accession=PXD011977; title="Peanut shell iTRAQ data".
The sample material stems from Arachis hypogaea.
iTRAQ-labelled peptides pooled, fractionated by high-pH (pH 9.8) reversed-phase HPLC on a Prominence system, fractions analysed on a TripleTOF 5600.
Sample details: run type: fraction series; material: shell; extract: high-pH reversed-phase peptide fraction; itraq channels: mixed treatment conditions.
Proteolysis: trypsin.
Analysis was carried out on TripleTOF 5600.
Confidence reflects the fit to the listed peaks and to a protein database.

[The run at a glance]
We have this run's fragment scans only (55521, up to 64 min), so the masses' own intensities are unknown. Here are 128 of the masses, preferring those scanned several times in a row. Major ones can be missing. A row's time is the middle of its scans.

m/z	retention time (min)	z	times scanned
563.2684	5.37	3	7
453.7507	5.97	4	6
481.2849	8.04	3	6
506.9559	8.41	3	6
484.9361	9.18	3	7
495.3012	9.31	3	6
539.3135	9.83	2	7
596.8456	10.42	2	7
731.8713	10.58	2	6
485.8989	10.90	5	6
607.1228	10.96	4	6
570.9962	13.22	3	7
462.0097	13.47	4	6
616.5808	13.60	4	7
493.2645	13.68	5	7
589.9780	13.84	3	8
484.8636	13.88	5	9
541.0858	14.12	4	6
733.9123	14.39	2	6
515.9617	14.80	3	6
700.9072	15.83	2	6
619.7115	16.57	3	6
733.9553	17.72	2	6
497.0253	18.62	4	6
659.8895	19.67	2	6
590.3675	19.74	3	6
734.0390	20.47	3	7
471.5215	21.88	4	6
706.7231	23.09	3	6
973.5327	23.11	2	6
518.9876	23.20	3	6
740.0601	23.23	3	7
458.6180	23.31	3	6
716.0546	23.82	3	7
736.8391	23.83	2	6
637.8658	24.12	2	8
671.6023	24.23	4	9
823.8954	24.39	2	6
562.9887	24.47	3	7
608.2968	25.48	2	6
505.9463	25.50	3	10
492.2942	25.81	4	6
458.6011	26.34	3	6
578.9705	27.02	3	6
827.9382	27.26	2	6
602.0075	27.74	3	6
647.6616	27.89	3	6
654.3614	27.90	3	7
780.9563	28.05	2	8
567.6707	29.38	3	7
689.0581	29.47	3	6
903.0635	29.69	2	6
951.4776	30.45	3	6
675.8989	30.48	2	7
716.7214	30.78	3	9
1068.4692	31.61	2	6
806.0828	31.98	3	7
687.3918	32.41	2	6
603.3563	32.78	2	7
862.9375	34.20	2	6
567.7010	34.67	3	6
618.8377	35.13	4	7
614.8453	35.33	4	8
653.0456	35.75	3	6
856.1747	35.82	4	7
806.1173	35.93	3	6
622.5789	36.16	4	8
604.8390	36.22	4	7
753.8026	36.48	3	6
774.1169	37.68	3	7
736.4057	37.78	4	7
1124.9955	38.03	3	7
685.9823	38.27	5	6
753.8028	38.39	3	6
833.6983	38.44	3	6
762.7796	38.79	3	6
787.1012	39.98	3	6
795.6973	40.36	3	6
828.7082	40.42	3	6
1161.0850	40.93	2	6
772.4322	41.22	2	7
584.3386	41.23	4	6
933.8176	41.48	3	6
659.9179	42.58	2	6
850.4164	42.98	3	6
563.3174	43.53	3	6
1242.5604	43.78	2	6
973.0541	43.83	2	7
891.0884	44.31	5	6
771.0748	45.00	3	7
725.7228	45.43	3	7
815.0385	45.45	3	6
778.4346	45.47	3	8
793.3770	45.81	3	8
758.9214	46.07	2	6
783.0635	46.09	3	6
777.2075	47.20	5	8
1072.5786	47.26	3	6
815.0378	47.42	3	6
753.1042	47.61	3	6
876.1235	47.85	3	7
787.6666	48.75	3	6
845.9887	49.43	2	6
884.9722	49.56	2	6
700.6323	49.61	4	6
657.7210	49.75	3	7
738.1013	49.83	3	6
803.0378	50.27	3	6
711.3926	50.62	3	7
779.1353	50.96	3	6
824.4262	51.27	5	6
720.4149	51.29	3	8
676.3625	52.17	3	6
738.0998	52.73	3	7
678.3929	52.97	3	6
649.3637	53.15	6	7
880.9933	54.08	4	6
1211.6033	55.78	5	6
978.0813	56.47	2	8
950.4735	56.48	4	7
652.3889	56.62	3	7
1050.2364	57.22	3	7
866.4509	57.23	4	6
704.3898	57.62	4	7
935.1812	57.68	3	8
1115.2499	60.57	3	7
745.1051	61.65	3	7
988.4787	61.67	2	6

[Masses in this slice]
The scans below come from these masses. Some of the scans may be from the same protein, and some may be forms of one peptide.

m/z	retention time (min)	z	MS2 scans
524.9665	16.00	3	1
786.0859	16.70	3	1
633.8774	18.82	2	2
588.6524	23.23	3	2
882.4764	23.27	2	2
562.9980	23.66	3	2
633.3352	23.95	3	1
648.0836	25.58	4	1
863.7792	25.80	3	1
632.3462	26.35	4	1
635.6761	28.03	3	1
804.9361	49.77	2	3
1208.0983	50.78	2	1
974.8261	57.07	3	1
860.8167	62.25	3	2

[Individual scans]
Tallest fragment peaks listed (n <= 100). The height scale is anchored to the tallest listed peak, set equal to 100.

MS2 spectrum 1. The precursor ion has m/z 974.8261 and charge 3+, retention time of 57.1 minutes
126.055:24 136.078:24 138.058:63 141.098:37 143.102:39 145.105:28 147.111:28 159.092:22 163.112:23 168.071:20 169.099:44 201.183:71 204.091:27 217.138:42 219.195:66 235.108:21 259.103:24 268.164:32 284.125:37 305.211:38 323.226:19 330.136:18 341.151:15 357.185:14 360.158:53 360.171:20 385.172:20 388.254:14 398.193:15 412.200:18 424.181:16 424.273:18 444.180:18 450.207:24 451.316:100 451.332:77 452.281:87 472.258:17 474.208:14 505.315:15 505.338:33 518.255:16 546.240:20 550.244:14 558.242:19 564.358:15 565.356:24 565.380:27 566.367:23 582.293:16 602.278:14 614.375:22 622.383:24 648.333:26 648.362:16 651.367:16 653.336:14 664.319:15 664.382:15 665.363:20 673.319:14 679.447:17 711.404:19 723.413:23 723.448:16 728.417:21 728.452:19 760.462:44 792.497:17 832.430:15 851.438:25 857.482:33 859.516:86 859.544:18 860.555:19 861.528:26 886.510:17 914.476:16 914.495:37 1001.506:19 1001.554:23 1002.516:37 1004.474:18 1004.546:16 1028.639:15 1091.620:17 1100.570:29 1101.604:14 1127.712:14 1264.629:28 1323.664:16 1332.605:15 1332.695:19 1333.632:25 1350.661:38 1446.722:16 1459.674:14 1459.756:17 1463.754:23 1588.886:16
Peak assignments: y1 +K[+304.2054] at 451.316, y2 +Y at 614.375, y3 +N at 728.417, y4 +E at 857.482, y5 +G at 914.495, y6 +W at 1100.570, b1 +[+304.2054]-F at 452.281, b2 +L at 565.356, b3 +G at 622.383, b4 +T at 723.448, b5 +Y at 886.510, b6 +D at 1001.506, b9 +FDS at 1350.661, b10 +L at 1463.754, y3-NH3 at 711.404, y8-NH3++ at 673.319, internal-PFD at 360.158, internal-PFDW at 546.240, Y immonium at 136.078, W immonium at 159.092, intact tag at 305.211
Likeliest peptide: [+304.2054]-FLGTYDFDSLPFDWGENYK[+304.2054]
Chance of being right: 0.99

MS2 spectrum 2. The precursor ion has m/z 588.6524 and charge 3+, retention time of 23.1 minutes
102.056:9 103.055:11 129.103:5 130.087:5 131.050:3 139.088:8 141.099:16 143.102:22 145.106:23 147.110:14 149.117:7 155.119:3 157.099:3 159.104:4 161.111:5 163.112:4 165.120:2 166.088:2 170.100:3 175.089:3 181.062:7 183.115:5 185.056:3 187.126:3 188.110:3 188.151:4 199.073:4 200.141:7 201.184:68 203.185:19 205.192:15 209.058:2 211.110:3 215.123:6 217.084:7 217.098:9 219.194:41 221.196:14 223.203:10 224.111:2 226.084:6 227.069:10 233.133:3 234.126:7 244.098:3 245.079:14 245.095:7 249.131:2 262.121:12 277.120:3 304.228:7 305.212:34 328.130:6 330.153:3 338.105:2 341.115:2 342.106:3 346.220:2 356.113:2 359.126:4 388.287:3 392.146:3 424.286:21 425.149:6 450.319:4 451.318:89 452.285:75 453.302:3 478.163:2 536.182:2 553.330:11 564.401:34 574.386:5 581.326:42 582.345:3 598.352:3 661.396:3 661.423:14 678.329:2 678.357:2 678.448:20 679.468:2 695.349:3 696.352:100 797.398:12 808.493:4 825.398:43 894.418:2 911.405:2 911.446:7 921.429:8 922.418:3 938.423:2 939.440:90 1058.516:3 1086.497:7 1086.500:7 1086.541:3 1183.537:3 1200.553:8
Peak assignments: y1 +K[+304.2054] at 451.318, y2 +L at 564.401, y3 +N at 678.448, b1 +[+304.2054]-F at 452.285, b2 +E at 581.326, b3 +D at 696.352, b4 +E at 825.398, b5 +N at 939.440, b6 +F at 1086.500, b7 +N at 1200.553, y3-NH3 at 661.423, y4-NH3 at 808.493, b5-H2O at 921.429, b5-NH3 at 922.418, b7-NH3 at 1183.537, a1 at 424.286, a2 at 553.330, a4 at 797.398, a5 at 911.446, a6 at 1058.516, internal-ED-CO at 217.084, internal-ED-H2O at 227.069, internal-NF-CO at 234.126, internal-ED at 245.079, internal-NF at 262.121, E immonium at 102.056, intact tag at 305.212
Likeliest peptide: [+304.2054]-FEDENFNLK[+304.2054]
Chance of being right: 0.99

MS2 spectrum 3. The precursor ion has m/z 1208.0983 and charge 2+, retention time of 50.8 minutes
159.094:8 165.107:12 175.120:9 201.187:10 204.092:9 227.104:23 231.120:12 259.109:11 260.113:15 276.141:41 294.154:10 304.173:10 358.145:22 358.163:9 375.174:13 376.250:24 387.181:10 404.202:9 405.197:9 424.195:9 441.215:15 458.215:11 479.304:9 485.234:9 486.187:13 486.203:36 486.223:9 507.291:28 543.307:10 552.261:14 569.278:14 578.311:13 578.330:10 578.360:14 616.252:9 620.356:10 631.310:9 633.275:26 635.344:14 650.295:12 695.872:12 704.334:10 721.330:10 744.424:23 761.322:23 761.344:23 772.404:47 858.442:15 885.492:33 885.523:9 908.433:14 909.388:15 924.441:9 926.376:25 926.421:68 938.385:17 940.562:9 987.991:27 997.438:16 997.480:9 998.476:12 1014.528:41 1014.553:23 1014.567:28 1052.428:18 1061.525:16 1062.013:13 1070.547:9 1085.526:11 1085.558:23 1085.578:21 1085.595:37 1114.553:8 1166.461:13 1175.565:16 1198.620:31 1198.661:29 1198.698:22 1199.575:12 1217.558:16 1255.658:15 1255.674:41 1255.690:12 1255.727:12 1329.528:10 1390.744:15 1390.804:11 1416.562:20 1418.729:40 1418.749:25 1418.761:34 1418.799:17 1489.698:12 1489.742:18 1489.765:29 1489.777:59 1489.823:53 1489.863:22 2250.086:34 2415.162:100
Peak assignments: y3 +FQF at 441.215, y4 +Q at 569.278, y7 +PEM at 926.421, y8 +A at 997.438, b1 +[+304.2054]-A at 376.250, b2 +M at 507.291, b3 +A at 578.330, b4 +G at 635.344, b5 +H at 772.404, b6 +L at 885.492, b7 +E at 1014.528, b8 +A at 1085.578, b9 +L at 1198.661, b10 +G at 1255.674, b11 +Y at 1418.749, b12 +A at 1489.777, b14++ +PE at 858.442, b16++ +MQ at 987.991, b17++ +F at 1061.525, b18 +Q at 2250.086, y7-NH3 at 909.388, a2 at 479.304, a11 at 1390.744, prec-NH3++ at 1199.575, internal-PEM at 358.145, internal-PEMQ at 486.203, internal-PEMQF at 633.275
Likeliest peptide: [+304.2054]-AMAGHLEALGYAPEMQFQF
Chance of being right: 0.99

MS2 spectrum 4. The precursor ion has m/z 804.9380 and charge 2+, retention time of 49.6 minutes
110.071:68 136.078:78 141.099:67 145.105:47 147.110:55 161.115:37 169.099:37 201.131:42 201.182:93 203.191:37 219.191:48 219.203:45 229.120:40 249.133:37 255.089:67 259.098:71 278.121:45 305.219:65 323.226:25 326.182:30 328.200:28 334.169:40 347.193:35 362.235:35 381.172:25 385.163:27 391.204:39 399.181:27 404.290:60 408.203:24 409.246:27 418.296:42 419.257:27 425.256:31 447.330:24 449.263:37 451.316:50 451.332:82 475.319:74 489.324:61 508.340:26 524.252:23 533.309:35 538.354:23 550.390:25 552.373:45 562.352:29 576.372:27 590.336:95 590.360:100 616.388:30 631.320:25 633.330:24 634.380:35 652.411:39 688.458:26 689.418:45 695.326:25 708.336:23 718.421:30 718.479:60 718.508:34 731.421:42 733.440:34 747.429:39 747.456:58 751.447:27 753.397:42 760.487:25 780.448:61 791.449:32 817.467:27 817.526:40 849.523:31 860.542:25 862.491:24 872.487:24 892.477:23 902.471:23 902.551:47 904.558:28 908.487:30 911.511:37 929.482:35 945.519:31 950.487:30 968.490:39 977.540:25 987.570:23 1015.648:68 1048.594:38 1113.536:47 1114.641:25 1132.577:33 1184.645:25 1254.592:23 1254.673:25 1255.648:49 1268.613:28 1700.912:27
Peak assignments: no ion series assigned
Likeliest peptide: no peptide assigned

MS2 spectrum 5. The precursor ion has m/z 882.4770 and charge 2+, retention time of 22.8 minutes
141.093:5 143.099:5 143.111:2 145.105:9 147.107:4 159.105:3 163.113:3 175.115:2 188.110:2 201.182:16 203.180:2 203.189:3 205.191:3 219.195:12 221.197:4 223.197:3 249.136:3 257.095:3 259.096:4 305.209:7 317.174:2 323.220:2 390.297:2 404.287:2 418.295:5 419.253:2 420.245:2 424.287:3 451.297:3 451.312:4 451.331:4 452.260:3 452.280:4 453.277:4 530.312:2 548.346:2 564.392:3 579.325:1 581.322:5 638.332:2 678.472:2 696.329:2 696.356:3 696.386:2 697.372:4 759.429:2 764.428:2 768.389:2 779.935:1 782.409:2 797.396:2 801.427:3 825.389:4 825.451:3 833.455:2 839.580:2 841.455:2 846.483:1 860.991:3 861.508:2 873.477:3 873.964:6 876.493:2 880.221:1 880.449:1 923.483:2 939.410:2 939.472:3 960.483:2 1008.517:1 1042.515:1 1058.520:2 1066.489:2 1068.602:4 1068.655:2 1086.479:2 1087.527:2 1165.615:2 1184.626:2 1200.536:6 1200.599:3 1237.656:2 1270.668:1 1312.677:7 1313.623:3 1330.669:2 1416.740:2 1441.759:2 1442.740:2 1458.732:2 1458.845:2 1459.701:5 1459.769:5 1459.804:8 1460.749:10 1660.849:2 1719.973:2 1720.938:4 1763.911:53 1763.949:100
Same neutral mass as scan 2, at another charge and at about the same time. Recurring here: that scan's b1, b2, b3, b4, b7, y1 and y2.
Peak assignments: y1 +K[+304.2054] at 451.312, y2 +L at 564.392, y6 at 1068.602, y8 +ED at 1312.677, b1 +[+304.2054]-F at 452.280, b2 +E at 581.322, b3 +D at 696.356, b4 +E at 825.389, b7 +NFN at 1200.536, b8 +L at 1313.623, y7-H2O at 1165.615, a1 at 424.287, a4 at 797.396, prec-H2O++ at 873.477, prec-NH3++ at 873.964, intact tag at 305.209
Likeliest peptide: [+304.2054]-FEDENFNLK[+304.2054]
Chance of being right: 0.90

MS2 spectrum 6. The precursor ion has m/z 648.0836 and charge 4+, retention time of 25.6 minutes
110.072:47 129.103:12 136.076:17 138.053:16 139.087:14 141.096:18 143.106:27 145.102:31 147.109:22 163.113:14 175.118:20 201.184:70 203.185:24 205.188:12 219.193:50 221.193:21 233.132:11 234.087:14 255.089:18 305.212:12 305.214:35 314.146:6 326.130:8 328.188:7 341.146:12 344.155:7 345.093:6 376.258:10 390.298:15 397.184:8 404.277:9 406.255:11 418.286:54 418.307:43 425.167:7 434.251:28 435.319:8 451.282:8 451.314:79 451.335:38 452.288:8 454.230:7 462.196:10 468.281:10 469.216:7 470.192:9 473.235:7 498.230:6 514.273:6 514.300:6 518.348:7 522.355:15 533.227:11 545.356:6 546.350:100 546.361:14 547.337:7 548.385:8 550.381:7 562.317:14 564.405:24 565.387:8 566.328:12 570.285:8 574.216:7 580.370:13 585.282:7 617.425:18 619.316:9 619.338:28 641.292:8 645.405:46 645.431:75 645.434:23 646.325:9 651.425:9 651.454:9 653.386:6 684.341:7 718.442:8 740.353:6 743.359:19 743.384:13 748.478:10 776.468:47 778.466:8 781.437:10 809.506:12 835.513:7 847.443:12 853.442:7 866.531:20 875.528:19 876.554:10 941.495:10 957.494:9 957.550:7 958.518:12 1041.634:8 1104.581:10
Peak assignments: y1 +R at 175.118, y5 at 646.325, y6 +P at 743.359, y8 +IT at 957.494, y9 +F at 1104.581, b1 +[+304.2054]-E at 434.251, b2 +Q at 562.317, b3 +G at 619.338, b5 +VE at 847.443, b11++ at 743.384, a1 at 406.255, H immonium at 110.072, intact tag at 305.212
Likeliest peptide: [+304.2054]-EQGVEIVDSSHFITPENVER
Chance of being right: 0.90

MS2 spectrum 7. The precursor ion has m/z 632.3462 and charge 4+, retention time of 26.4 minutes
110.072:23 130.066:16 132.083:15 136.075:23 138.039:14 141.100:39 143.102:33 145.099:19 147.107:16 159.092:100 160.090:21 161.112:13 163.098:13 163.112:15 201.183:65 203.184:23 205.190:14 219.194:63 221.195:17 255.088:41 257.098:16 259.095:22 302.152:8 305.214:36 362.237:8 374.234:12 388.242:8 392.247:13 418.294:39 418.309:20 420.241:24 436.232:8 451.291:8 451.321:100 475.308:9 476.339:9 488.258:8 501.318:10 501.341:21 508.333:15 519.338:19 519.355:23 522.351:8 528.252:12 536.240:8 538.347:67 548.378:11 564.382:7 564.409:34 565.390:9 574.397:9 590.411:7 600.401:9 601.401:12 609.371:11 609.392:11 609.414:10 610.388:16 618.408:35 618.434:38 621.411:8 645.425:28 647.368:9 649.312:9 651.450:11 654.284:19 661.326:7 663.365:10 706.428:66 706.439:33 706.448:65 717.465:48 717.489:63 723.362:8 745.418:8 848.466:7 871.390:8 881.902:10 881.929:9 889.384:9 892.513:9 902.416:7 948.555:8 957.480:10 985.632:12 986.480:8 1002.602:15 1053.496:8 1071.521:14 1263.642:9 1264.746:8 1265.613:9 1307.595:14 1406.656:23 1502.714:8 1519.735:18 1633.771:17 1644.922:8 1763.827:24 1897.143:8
Peak assignments: y1 +K[+304.2054] at 451.321, y2 +S at 538.347, y8++ at 610.388, b1 +[+304.2054]-D at 420.241, b4 +GGD at 649.312, b10 at 1307.595, b10++ at 654.284, b11 +V at 1406.656, b12 +I at 1519.735, b13 +N at 1633.771, b14++ +E at 881.902, b7-H2O at 889.384, b12-NH3 at 1502.714, b16-NH3++ at 986.480, a1 at 392.247, intact tag at 305.214
Likeliest peptide: [+304.2054]-DGGDSGNREDVINELISK[+304.2054]
Chance of being right: 0.65
Other contenders: something else (prob. 0.35)

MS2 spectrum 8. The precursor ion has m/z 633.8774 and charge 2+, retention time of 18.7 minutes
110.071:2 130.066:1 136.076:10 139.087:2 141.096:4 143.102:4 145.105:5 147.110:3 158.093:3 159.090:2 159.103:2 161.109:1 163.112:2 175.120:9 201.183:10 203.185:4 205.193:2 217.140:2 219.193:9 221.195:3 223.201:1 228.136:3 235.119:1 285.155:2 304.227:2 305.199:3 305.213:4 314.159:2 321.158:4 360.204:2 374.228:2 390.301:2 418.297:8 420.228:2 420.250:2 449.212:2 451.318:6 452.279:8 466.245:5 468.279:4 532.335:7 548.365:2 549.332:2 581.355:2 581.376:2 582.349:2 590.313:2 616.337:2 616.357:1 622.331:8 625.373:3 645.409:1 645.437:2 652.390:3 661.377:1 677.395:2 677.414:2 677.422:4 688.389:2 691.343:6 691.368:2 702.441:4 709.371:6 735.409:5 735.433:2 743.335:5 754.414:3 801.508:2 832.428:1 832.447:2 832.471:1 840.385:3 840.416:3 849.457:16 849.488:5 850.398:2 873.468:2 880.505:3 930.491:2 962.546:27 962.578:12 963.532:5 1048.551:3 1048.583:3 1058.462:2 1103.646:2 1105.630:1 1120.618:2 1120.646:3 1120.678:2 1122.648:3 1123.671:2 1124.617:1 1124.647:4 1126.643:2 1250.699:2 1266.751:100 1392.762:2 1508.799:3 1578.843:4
Peak assignments: y1 +R at 175.120, y4 +GAY at 466.245, y6 +GV at 622.331, y7 +L at 735.409, y8 +N at 849.457, b1 +[+304.2054]-L at 418.297, b2 +N at 532.335, b3 +L at 645.437, b4 +G at 702.441, b5 +V at 801.508, y1-NH3 at 158.093, y2-NH3 at 321.158, y4-NH3 at 449.212, y8-NH3 at 832.428, a1 at 390.301, prec-NH3++ at 625.373, prec at 1266.751, Y immonium at 136.076, intact tag at 305.213
Likeliest peptide: [+304.2054]-LNLGVGAYR
Chance of being right: 0.99

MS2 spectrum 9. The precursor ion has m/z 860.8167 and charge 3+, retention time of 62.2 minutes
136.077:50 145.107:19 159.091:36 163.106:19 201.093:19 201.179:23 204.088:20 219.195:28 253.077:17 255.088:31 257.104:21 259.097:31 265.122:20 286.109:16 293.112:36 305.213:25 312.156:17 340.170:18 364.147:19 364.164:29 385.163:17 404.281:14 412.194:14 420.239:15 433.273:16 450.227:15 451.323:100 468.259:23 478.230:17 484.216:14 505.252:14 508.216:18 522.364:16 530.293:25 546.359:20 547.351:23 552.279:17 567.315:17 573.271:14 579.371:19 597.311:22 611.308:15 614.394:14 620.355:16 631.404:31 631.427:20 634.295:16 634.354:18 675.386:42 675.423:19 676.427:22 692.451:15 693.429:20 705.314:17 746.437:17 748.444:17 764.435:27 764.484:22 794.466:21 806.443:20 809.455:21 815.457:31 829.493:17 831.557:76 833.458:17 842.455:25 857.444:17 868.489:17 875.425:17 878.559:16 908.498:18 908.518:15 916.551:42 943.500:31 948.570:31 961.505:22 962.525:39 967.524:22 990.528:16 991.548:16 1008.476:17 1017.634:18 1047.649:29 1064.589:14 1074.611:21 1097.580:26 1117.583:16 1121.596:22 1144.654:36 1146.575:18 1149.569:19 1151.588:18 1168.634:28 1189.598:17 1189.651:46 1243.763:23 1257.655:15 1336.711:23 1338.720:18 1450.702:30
Peak assignments: y1 +K[+304.2054] at 451.323, y2 +A at 522.364, y5 +PIV at 831.557, y6 +W at 1017.634, b1 +[+304.2054]-D at 420.239, b3 +SL at 620.355, b4 +W at 806.443, b6 +DS at 1008.476, b7 +I at 1121.596, b10 +AEE at 1450.702, W immonium at 159.091, intact tag at 305.213
Likeliest peptide: [+304.2054]-DSLWDSIAEELWPIVAK[+304.2054]
Chance of being right: 0.80
Other contenders: something else (prob. 0.20)
Likely co-fragmented peptide: [+304.2054]-AGLEASQIDFYEINEAFSVVALANQK[+304.2054], 4+, precursor 859.71. Ions: b2 at 433.273, b3 at 546.359, b5 at 746.437, y7 at 1047.649, b8 at 1074.611, b10 at 1336.711

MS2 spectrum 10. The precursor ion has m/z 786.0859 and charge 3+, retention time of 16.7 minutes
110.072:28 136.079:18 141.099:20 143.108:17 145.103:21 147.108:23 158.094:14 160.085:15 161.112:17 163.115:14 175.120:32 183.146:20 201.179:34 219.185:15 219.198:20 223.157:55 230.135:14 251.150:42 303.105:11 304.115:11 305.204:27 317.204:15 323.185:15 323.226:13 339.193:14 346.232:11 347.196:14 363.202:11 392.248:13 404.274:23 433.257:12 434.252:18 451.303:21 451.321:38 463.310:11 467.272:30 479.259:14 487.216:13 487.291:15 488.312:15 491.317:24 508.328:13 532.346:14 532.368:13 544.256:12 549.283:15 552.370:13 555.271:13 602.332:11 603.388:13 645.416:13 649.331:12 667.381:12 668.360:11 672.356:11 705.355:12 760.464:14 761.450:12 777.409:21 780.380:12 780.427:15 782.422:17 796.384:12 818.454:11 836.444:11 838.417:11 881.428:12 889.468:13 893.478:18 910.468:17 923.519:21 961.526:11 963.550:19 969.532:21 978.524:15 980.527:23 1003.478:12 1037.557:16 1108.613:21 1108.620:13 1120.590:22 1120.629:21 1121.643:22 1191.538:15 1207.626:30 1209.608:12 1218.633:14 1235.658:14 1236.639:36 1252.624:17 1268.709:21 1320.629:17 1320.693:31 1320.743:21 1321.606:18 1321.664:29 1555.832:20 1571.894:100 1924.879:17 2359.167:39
Peak assignments: y1 +K[+304.2054] at 451.321, y2 +T at 552.370, y3 +D at 667.381, y4 +N[+0.9840] at 782.422, y5 +Q at 910.468, y7 +PI at 1120.629, b1 +[+304.2054]-V at 404.274, b2 +Q at 532.346, b3 +I at 645.416, b4 +D at 760.464, b5 +Y at 923.519, b6 +N at 1037.557, b7 +A at 1108.613, b8 +Q at 1236.639, b8-H2O at 1218.633, prec-NH3+++ at 780.427
Likeliest peptide: [+304.2054]-VQIDYNAQPIQN[+0.9840]DTK[+304.2054]
Chance of being right: 0.95

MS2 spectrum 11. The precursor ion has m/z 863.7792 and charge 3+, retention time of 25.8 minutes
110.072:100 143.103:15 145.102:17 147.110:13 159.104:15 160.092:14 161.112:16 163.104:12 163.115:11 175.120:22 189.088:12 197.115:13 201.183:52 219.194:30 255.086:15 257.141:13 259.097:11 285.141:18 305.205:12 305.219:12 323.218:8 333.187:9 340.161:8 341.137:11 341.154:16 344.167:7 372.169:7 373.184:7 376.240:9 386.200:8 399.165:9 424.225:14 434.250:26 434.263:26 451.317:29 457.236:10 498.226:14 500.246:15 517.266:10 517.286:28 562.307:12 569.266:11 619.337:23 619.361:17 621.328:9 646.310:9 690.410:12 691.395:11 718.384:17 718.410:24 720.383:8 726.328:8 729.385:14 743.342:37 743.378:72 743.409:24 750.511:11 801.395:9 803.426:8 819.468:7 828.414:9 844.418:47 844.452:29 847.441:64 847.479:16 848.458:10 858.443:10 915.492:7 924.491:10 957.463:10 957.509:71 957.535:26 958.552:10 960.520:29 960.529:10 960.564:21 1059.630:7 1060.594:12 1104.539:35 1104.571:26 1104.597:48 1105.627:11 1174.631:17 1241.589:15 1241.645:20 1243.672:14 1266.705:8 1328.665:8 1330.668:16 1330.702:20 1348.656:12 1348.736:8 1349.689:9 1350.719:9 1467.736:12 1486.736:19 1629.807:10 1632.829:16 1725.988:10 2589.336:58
Same neutral mass as scan 6, at another charge and at about the same time. The peaks in common include scan 6's b1, b2, b3, b5, y1, y5, y8 and y9.
Peak assignments: y1 +R at 175.120, y4 +NVE at 517.266, y5 +E at 646.310, y6 +P at 743.378, y7 +T at 844.418, y8 +I at 957.509, y9 +F at 1104.571, y10 +H at 1241.645, y10++ at 621.328, y11 +S at 1328.665, y14 +VDS at 1629.807, b1 +[+304.2054]-E at 434.250, b2 +Q at 562.307, b3 +G at 619.337, b4 +V at 718.410, b5 +E at 847.441, b6 +I at 960.529, b8 +VD at 1174.631, b12 at 1632.829, y3-NH3 at 386.200, y4-NH3 at 500.246, y6-NH3 at 726.328, b9-H2O at 1243.672, b10-H2O at 1330.668, b11-H2O at 1467.736, a4 at 690.410, prec at 2589.336, internal-SHF at 372.169, H immonium at 110.072
Likeliest peptide: [+304.2054]-EQGVEIVDSSHFITPENVER
Chance of being right: 0.99

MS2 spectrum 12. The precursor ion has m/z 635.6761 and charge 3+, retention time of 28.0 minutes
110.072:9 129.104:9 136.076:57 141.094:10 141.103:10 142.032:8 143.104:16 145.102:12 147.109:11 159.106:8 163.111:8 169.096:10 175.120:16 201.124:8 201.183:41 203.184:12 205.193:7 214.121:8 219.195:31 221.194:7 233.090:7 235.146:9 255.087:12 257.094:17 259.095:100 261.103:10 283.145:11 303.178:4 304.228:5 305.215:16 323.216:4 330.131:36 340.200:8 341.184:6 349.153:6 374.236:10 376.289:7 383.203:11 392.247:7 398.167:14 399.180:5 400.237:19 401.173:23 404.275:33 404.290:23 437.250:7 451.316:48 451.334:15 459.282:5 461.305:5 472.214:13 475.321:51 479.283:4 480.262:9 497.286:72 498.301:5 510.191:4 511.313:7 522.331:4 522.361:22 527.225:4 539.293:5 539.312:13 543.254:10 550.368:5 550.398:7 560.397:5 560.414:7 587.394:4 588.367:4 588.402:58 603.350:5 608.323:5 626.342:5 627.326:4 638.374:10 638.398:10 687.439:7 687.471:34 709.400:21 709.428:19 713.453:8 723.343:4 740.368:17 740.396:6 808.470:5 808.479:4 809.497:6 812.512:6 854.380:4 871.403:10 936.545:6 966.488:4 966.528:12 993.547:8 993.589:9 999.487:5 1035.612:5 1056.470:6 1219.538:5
Peak assignments: no ion series assigned
Likeliest peptide: unassigned
Part of the spectrum fits: [+304.2054]-VALVYGQMNEPPGAR, 3+, precursor 636.01. Ions: y1 at 175.120, y3 at 303.178, b2 at 475.321, y5 at 497.286, b3 at 588.402, b4 at 687.471, y7 at 740.368, b7 at 1035.612

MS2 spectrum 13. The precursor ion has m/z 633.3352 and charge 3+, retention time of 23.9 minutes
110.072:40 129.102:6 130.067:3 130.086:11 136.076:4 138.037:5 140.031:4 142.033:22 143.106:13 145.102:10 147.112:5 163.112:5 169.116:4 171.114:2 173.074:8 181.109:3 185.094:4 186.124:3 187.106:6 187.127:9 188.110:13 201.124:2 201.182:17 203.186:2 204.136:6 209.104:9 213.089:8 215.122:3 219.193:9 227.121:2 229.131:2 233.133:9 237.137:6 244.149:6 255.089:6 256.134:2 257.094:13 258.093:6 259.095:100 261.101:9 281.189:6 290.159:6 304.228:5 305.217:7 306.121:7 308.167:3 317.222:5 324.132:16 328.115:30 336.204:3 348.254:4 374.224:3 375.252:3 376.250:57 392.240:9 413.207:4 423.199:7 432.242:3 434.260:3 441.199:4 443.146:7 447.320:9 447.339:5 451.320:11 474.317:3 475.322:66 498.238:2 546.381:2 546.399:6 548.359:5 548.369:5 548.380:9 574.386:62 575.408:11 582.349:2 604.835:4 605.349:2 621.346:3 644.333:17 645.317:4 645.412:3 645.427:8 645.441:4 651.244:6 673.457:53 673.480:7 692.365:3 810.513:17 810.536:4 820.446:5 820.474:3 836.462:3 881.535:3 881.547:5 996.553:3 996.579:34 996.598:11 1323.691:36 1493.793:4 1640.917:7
Peak assignments: no ion series assigned
Likeliest peptide: none found

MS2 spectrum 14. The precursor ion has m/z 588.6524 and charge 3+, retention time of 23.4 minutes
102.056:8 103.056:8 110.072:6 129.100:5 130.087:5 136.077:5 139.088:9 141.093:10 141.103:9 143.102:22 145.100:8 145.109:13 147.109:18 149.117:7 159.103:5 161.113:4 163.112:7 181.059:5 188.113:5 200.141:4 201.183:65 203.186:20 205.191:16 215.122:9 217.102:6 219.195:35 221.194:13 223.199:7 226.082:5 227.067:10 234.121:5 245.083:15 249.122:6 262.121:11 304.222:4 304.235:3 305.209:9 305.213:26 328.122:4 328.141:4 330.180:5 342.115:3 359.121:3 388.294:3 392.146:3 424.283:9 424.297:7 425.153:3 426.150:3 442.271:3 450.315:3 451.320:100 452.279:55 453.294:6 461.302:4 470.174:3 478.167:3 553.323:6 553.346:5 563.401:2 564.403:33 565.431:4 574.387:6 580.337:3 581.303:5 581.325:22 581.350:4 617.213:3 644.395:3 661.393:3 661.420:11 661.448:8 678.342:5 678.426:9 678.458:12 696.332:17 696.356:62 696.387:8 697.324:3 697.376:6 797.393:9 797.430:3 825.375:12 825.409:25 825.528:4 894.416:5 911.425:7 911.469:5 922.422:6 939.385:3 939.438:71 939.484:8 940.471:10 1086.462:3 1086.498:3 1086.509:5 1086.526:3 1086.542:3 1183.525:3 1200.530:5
The same precursor as scan 2 and at about the same time. Recurring here: scan 2's b3, b4, b5, b6, b7, y1, y2 and y3.
Peak assignments: y1 +K[+304.2054] at 451.320, y2 +L at 564.403, y3 +N at 678.458, y4 +F at 825.528, b1 +[+304.2054]-F at 452.279, b2 +E at 581.325, b3 +D at 696.356, b4 +E at 825.409, b5 +N at 939.438, b6 +F at 1086.509, b7 +N at 1200.530, y3-NH3 at 661.420, b3-H2O at 678.342, b5-NH3 at 922.422, b7-NH3 at 1183.525, a1 at 424.283, a2 at 553.323, internal-NF at 262.121, internal-DEN at 359.121, E immonium at 102.056, intact tag at 305.213
Likeliest peptide: [+304.2054]-FEDENFNLK[+304.2054]
Chance of being right: 0.99

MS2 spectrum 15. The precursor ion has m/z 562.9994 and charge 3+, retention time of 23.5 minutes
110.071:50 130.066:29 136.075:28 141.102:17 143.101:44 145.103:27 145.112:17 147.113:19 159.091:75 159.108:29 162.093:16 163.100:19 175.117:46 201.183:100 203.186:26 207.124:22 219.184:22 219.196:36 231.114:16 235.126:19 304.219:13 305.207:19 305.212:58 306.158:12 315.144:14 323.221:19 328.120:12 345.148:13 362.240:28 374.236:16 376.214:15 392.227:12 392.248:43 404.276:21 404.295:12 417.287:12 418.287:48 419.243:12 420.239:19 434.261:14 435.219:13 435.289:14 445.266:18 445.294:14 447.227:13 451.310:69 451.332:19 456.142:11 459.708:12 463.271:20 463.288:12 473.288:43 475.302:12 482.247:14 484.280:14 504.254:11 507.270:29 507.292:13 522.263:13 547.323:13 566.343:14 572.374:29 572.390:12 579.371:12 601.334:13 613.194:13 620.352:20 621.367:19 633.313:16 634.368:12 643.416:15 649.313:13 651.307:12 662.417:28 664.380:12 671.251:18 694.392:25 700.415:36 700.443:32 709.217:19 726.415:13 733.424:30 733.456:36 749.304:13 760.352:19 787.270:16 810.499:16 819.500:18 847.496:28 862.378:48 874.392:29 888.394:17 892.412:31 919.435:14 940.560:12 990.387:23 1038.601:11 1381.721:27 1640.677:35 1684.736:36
Peak assignments: no ion series assigned
Likeliest peptide: none found

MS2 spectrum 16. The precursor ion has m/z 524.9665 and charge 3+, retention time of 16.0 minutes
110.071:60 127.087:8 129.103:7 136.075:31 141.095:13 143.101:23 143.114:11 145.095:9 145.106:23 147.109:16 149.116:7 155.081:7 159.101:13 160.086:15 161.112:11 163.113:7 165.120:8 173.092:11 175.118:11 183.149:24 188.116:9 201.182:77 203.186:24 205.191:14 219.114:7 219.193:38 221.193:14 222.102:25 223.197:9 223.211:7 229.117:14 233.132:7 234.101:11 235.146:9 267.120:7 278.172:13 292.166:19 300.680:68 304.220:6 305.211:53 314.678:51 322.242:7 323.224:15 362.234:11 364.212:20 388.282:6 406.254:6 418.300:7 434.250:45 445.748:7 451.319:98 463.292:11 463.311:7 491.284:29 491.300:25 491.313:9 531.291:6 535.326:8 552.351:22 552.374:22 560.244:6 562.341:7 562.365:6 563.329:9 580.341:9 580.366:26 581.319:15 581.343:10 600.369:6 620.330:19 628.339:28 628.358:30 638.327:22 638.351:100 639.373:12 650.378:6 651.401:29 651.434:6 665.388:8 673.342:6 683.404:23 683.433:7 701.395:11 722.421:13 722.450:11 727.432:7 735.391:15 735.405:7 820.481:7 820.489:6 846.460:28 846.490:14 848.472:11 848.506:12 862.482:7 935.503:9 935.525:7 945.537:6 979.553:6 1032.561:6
Peak assignments: y1 +K[+304.2054] at 451.319, y2 +T at 552.374, y3 +M at 683.404, y4 +Y at 846.460, y5 +V at 945.537, b1 +[+304.2054]-W at 491.300, b2 +H at 628.358, b2++ at 314.678, b3 +V at 727.432, b3++ at 364.212, b4++ +Y at 445.748, y3-H2O at 665.388, a1 at 463.292, H immonium at 110.071, Y immonium at 136.075, intact tag at 305.211
Likeliest peptide: [+304.2054]-WHVYMTK[+304.2054]
Chance of being right: 0.99

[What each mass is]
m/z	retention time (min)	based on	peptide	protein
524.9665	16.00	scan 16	[+304.2054]-WHVYMTK[+304.2054]	Aspartate aminotransferase (A0A445CWF5)
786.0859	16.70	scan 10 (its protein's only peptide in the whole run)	[+304.2054]-VQIDYNAQPIQN[+0.9840]DTK[+304.2054]	beta-aspartyl-peptidase (A0A445EJN1) (rests on one peptide)
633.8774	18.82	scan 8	[+304.2054]-LNLGVGAYR	Aspartate aminotransferase (A0A445CWF5)
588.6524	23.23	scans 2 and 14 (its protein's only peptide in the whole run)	[+304.2054]-FEDENFNLK[+304.2054]	Peptidyl-prolyl cis-trans isomerase (A0A445BLI6) (rests on one peptide)
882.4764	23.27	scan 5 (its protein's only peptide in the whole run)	[+304.2054]-FEDENFNLK[+304.2054]	Peptidyl-prolyl cis-trans isomerase (A0A445BLI6) (rests on one peptide)
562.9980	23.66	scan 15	unknown	-
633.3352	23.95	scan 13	unknown	-
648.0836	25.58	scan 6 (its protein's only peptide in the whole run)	[+304.2054]-EQGVEIVDSSHFITPENVER	beta-aspartyl-peptidase (A0A445EJN1) (rests on one peptide)
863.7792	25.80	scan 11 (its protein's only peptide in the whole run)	[+304.2054]-EQGVEIVDSSHFITPENVER	beta-aspartyl-peptidase (A0A445EJN1) (rests on one peptide)
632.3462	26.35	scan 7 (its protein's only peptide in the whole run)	[+304.2054]-DGGDSGNREDVINELISK[+304.2054] (uncertain)	Ribosomal protein L30 ferredoxin-like fold domain-containing protein (A0A444Y0C8), if the peptide is right (rests on one peptide)
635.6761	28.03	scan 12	unknown	-
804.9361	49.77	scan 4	unknown	-
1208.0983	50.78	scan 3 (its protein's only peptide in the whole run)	[+304.2054]-AMAGHLEALGYAPEMQFQF	NADH-cytochrome b5 reductase (A0A445CS99) (rests on one peptide)
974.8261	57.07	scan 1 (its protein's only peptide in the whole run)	[+304.2054]-FLGTYDFDSLPFDWGENYK[+304.2054]	isoamylase (A0A445C9C7) (rests on one peptide)
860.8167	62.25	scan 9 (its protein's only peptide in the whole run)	[+304.2054]-DSLWDSIAEELWPIVAK[+304.2054] (uncertain)	SAM-dependent methyltransferase TRM5/TYW2-type domain-containing protein (A0A445ELF4), if the peptide is right (rests on one peptide)

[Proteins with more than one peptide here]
- Scans 6, 10 and 11: 2 peptides of beta-aspartyl-peptidase (Ahy_A01g000250, A0A445EJN1). These scans cover residues 131-150 and 160-174 of its 323 residues.
- Scans 8 and 16: 2 peptides of Aspartate aminotransferase (Ahy_A06g030505, A0A445CWF5). These scans cover residues 84-92 and 429-435 of its 464 residues.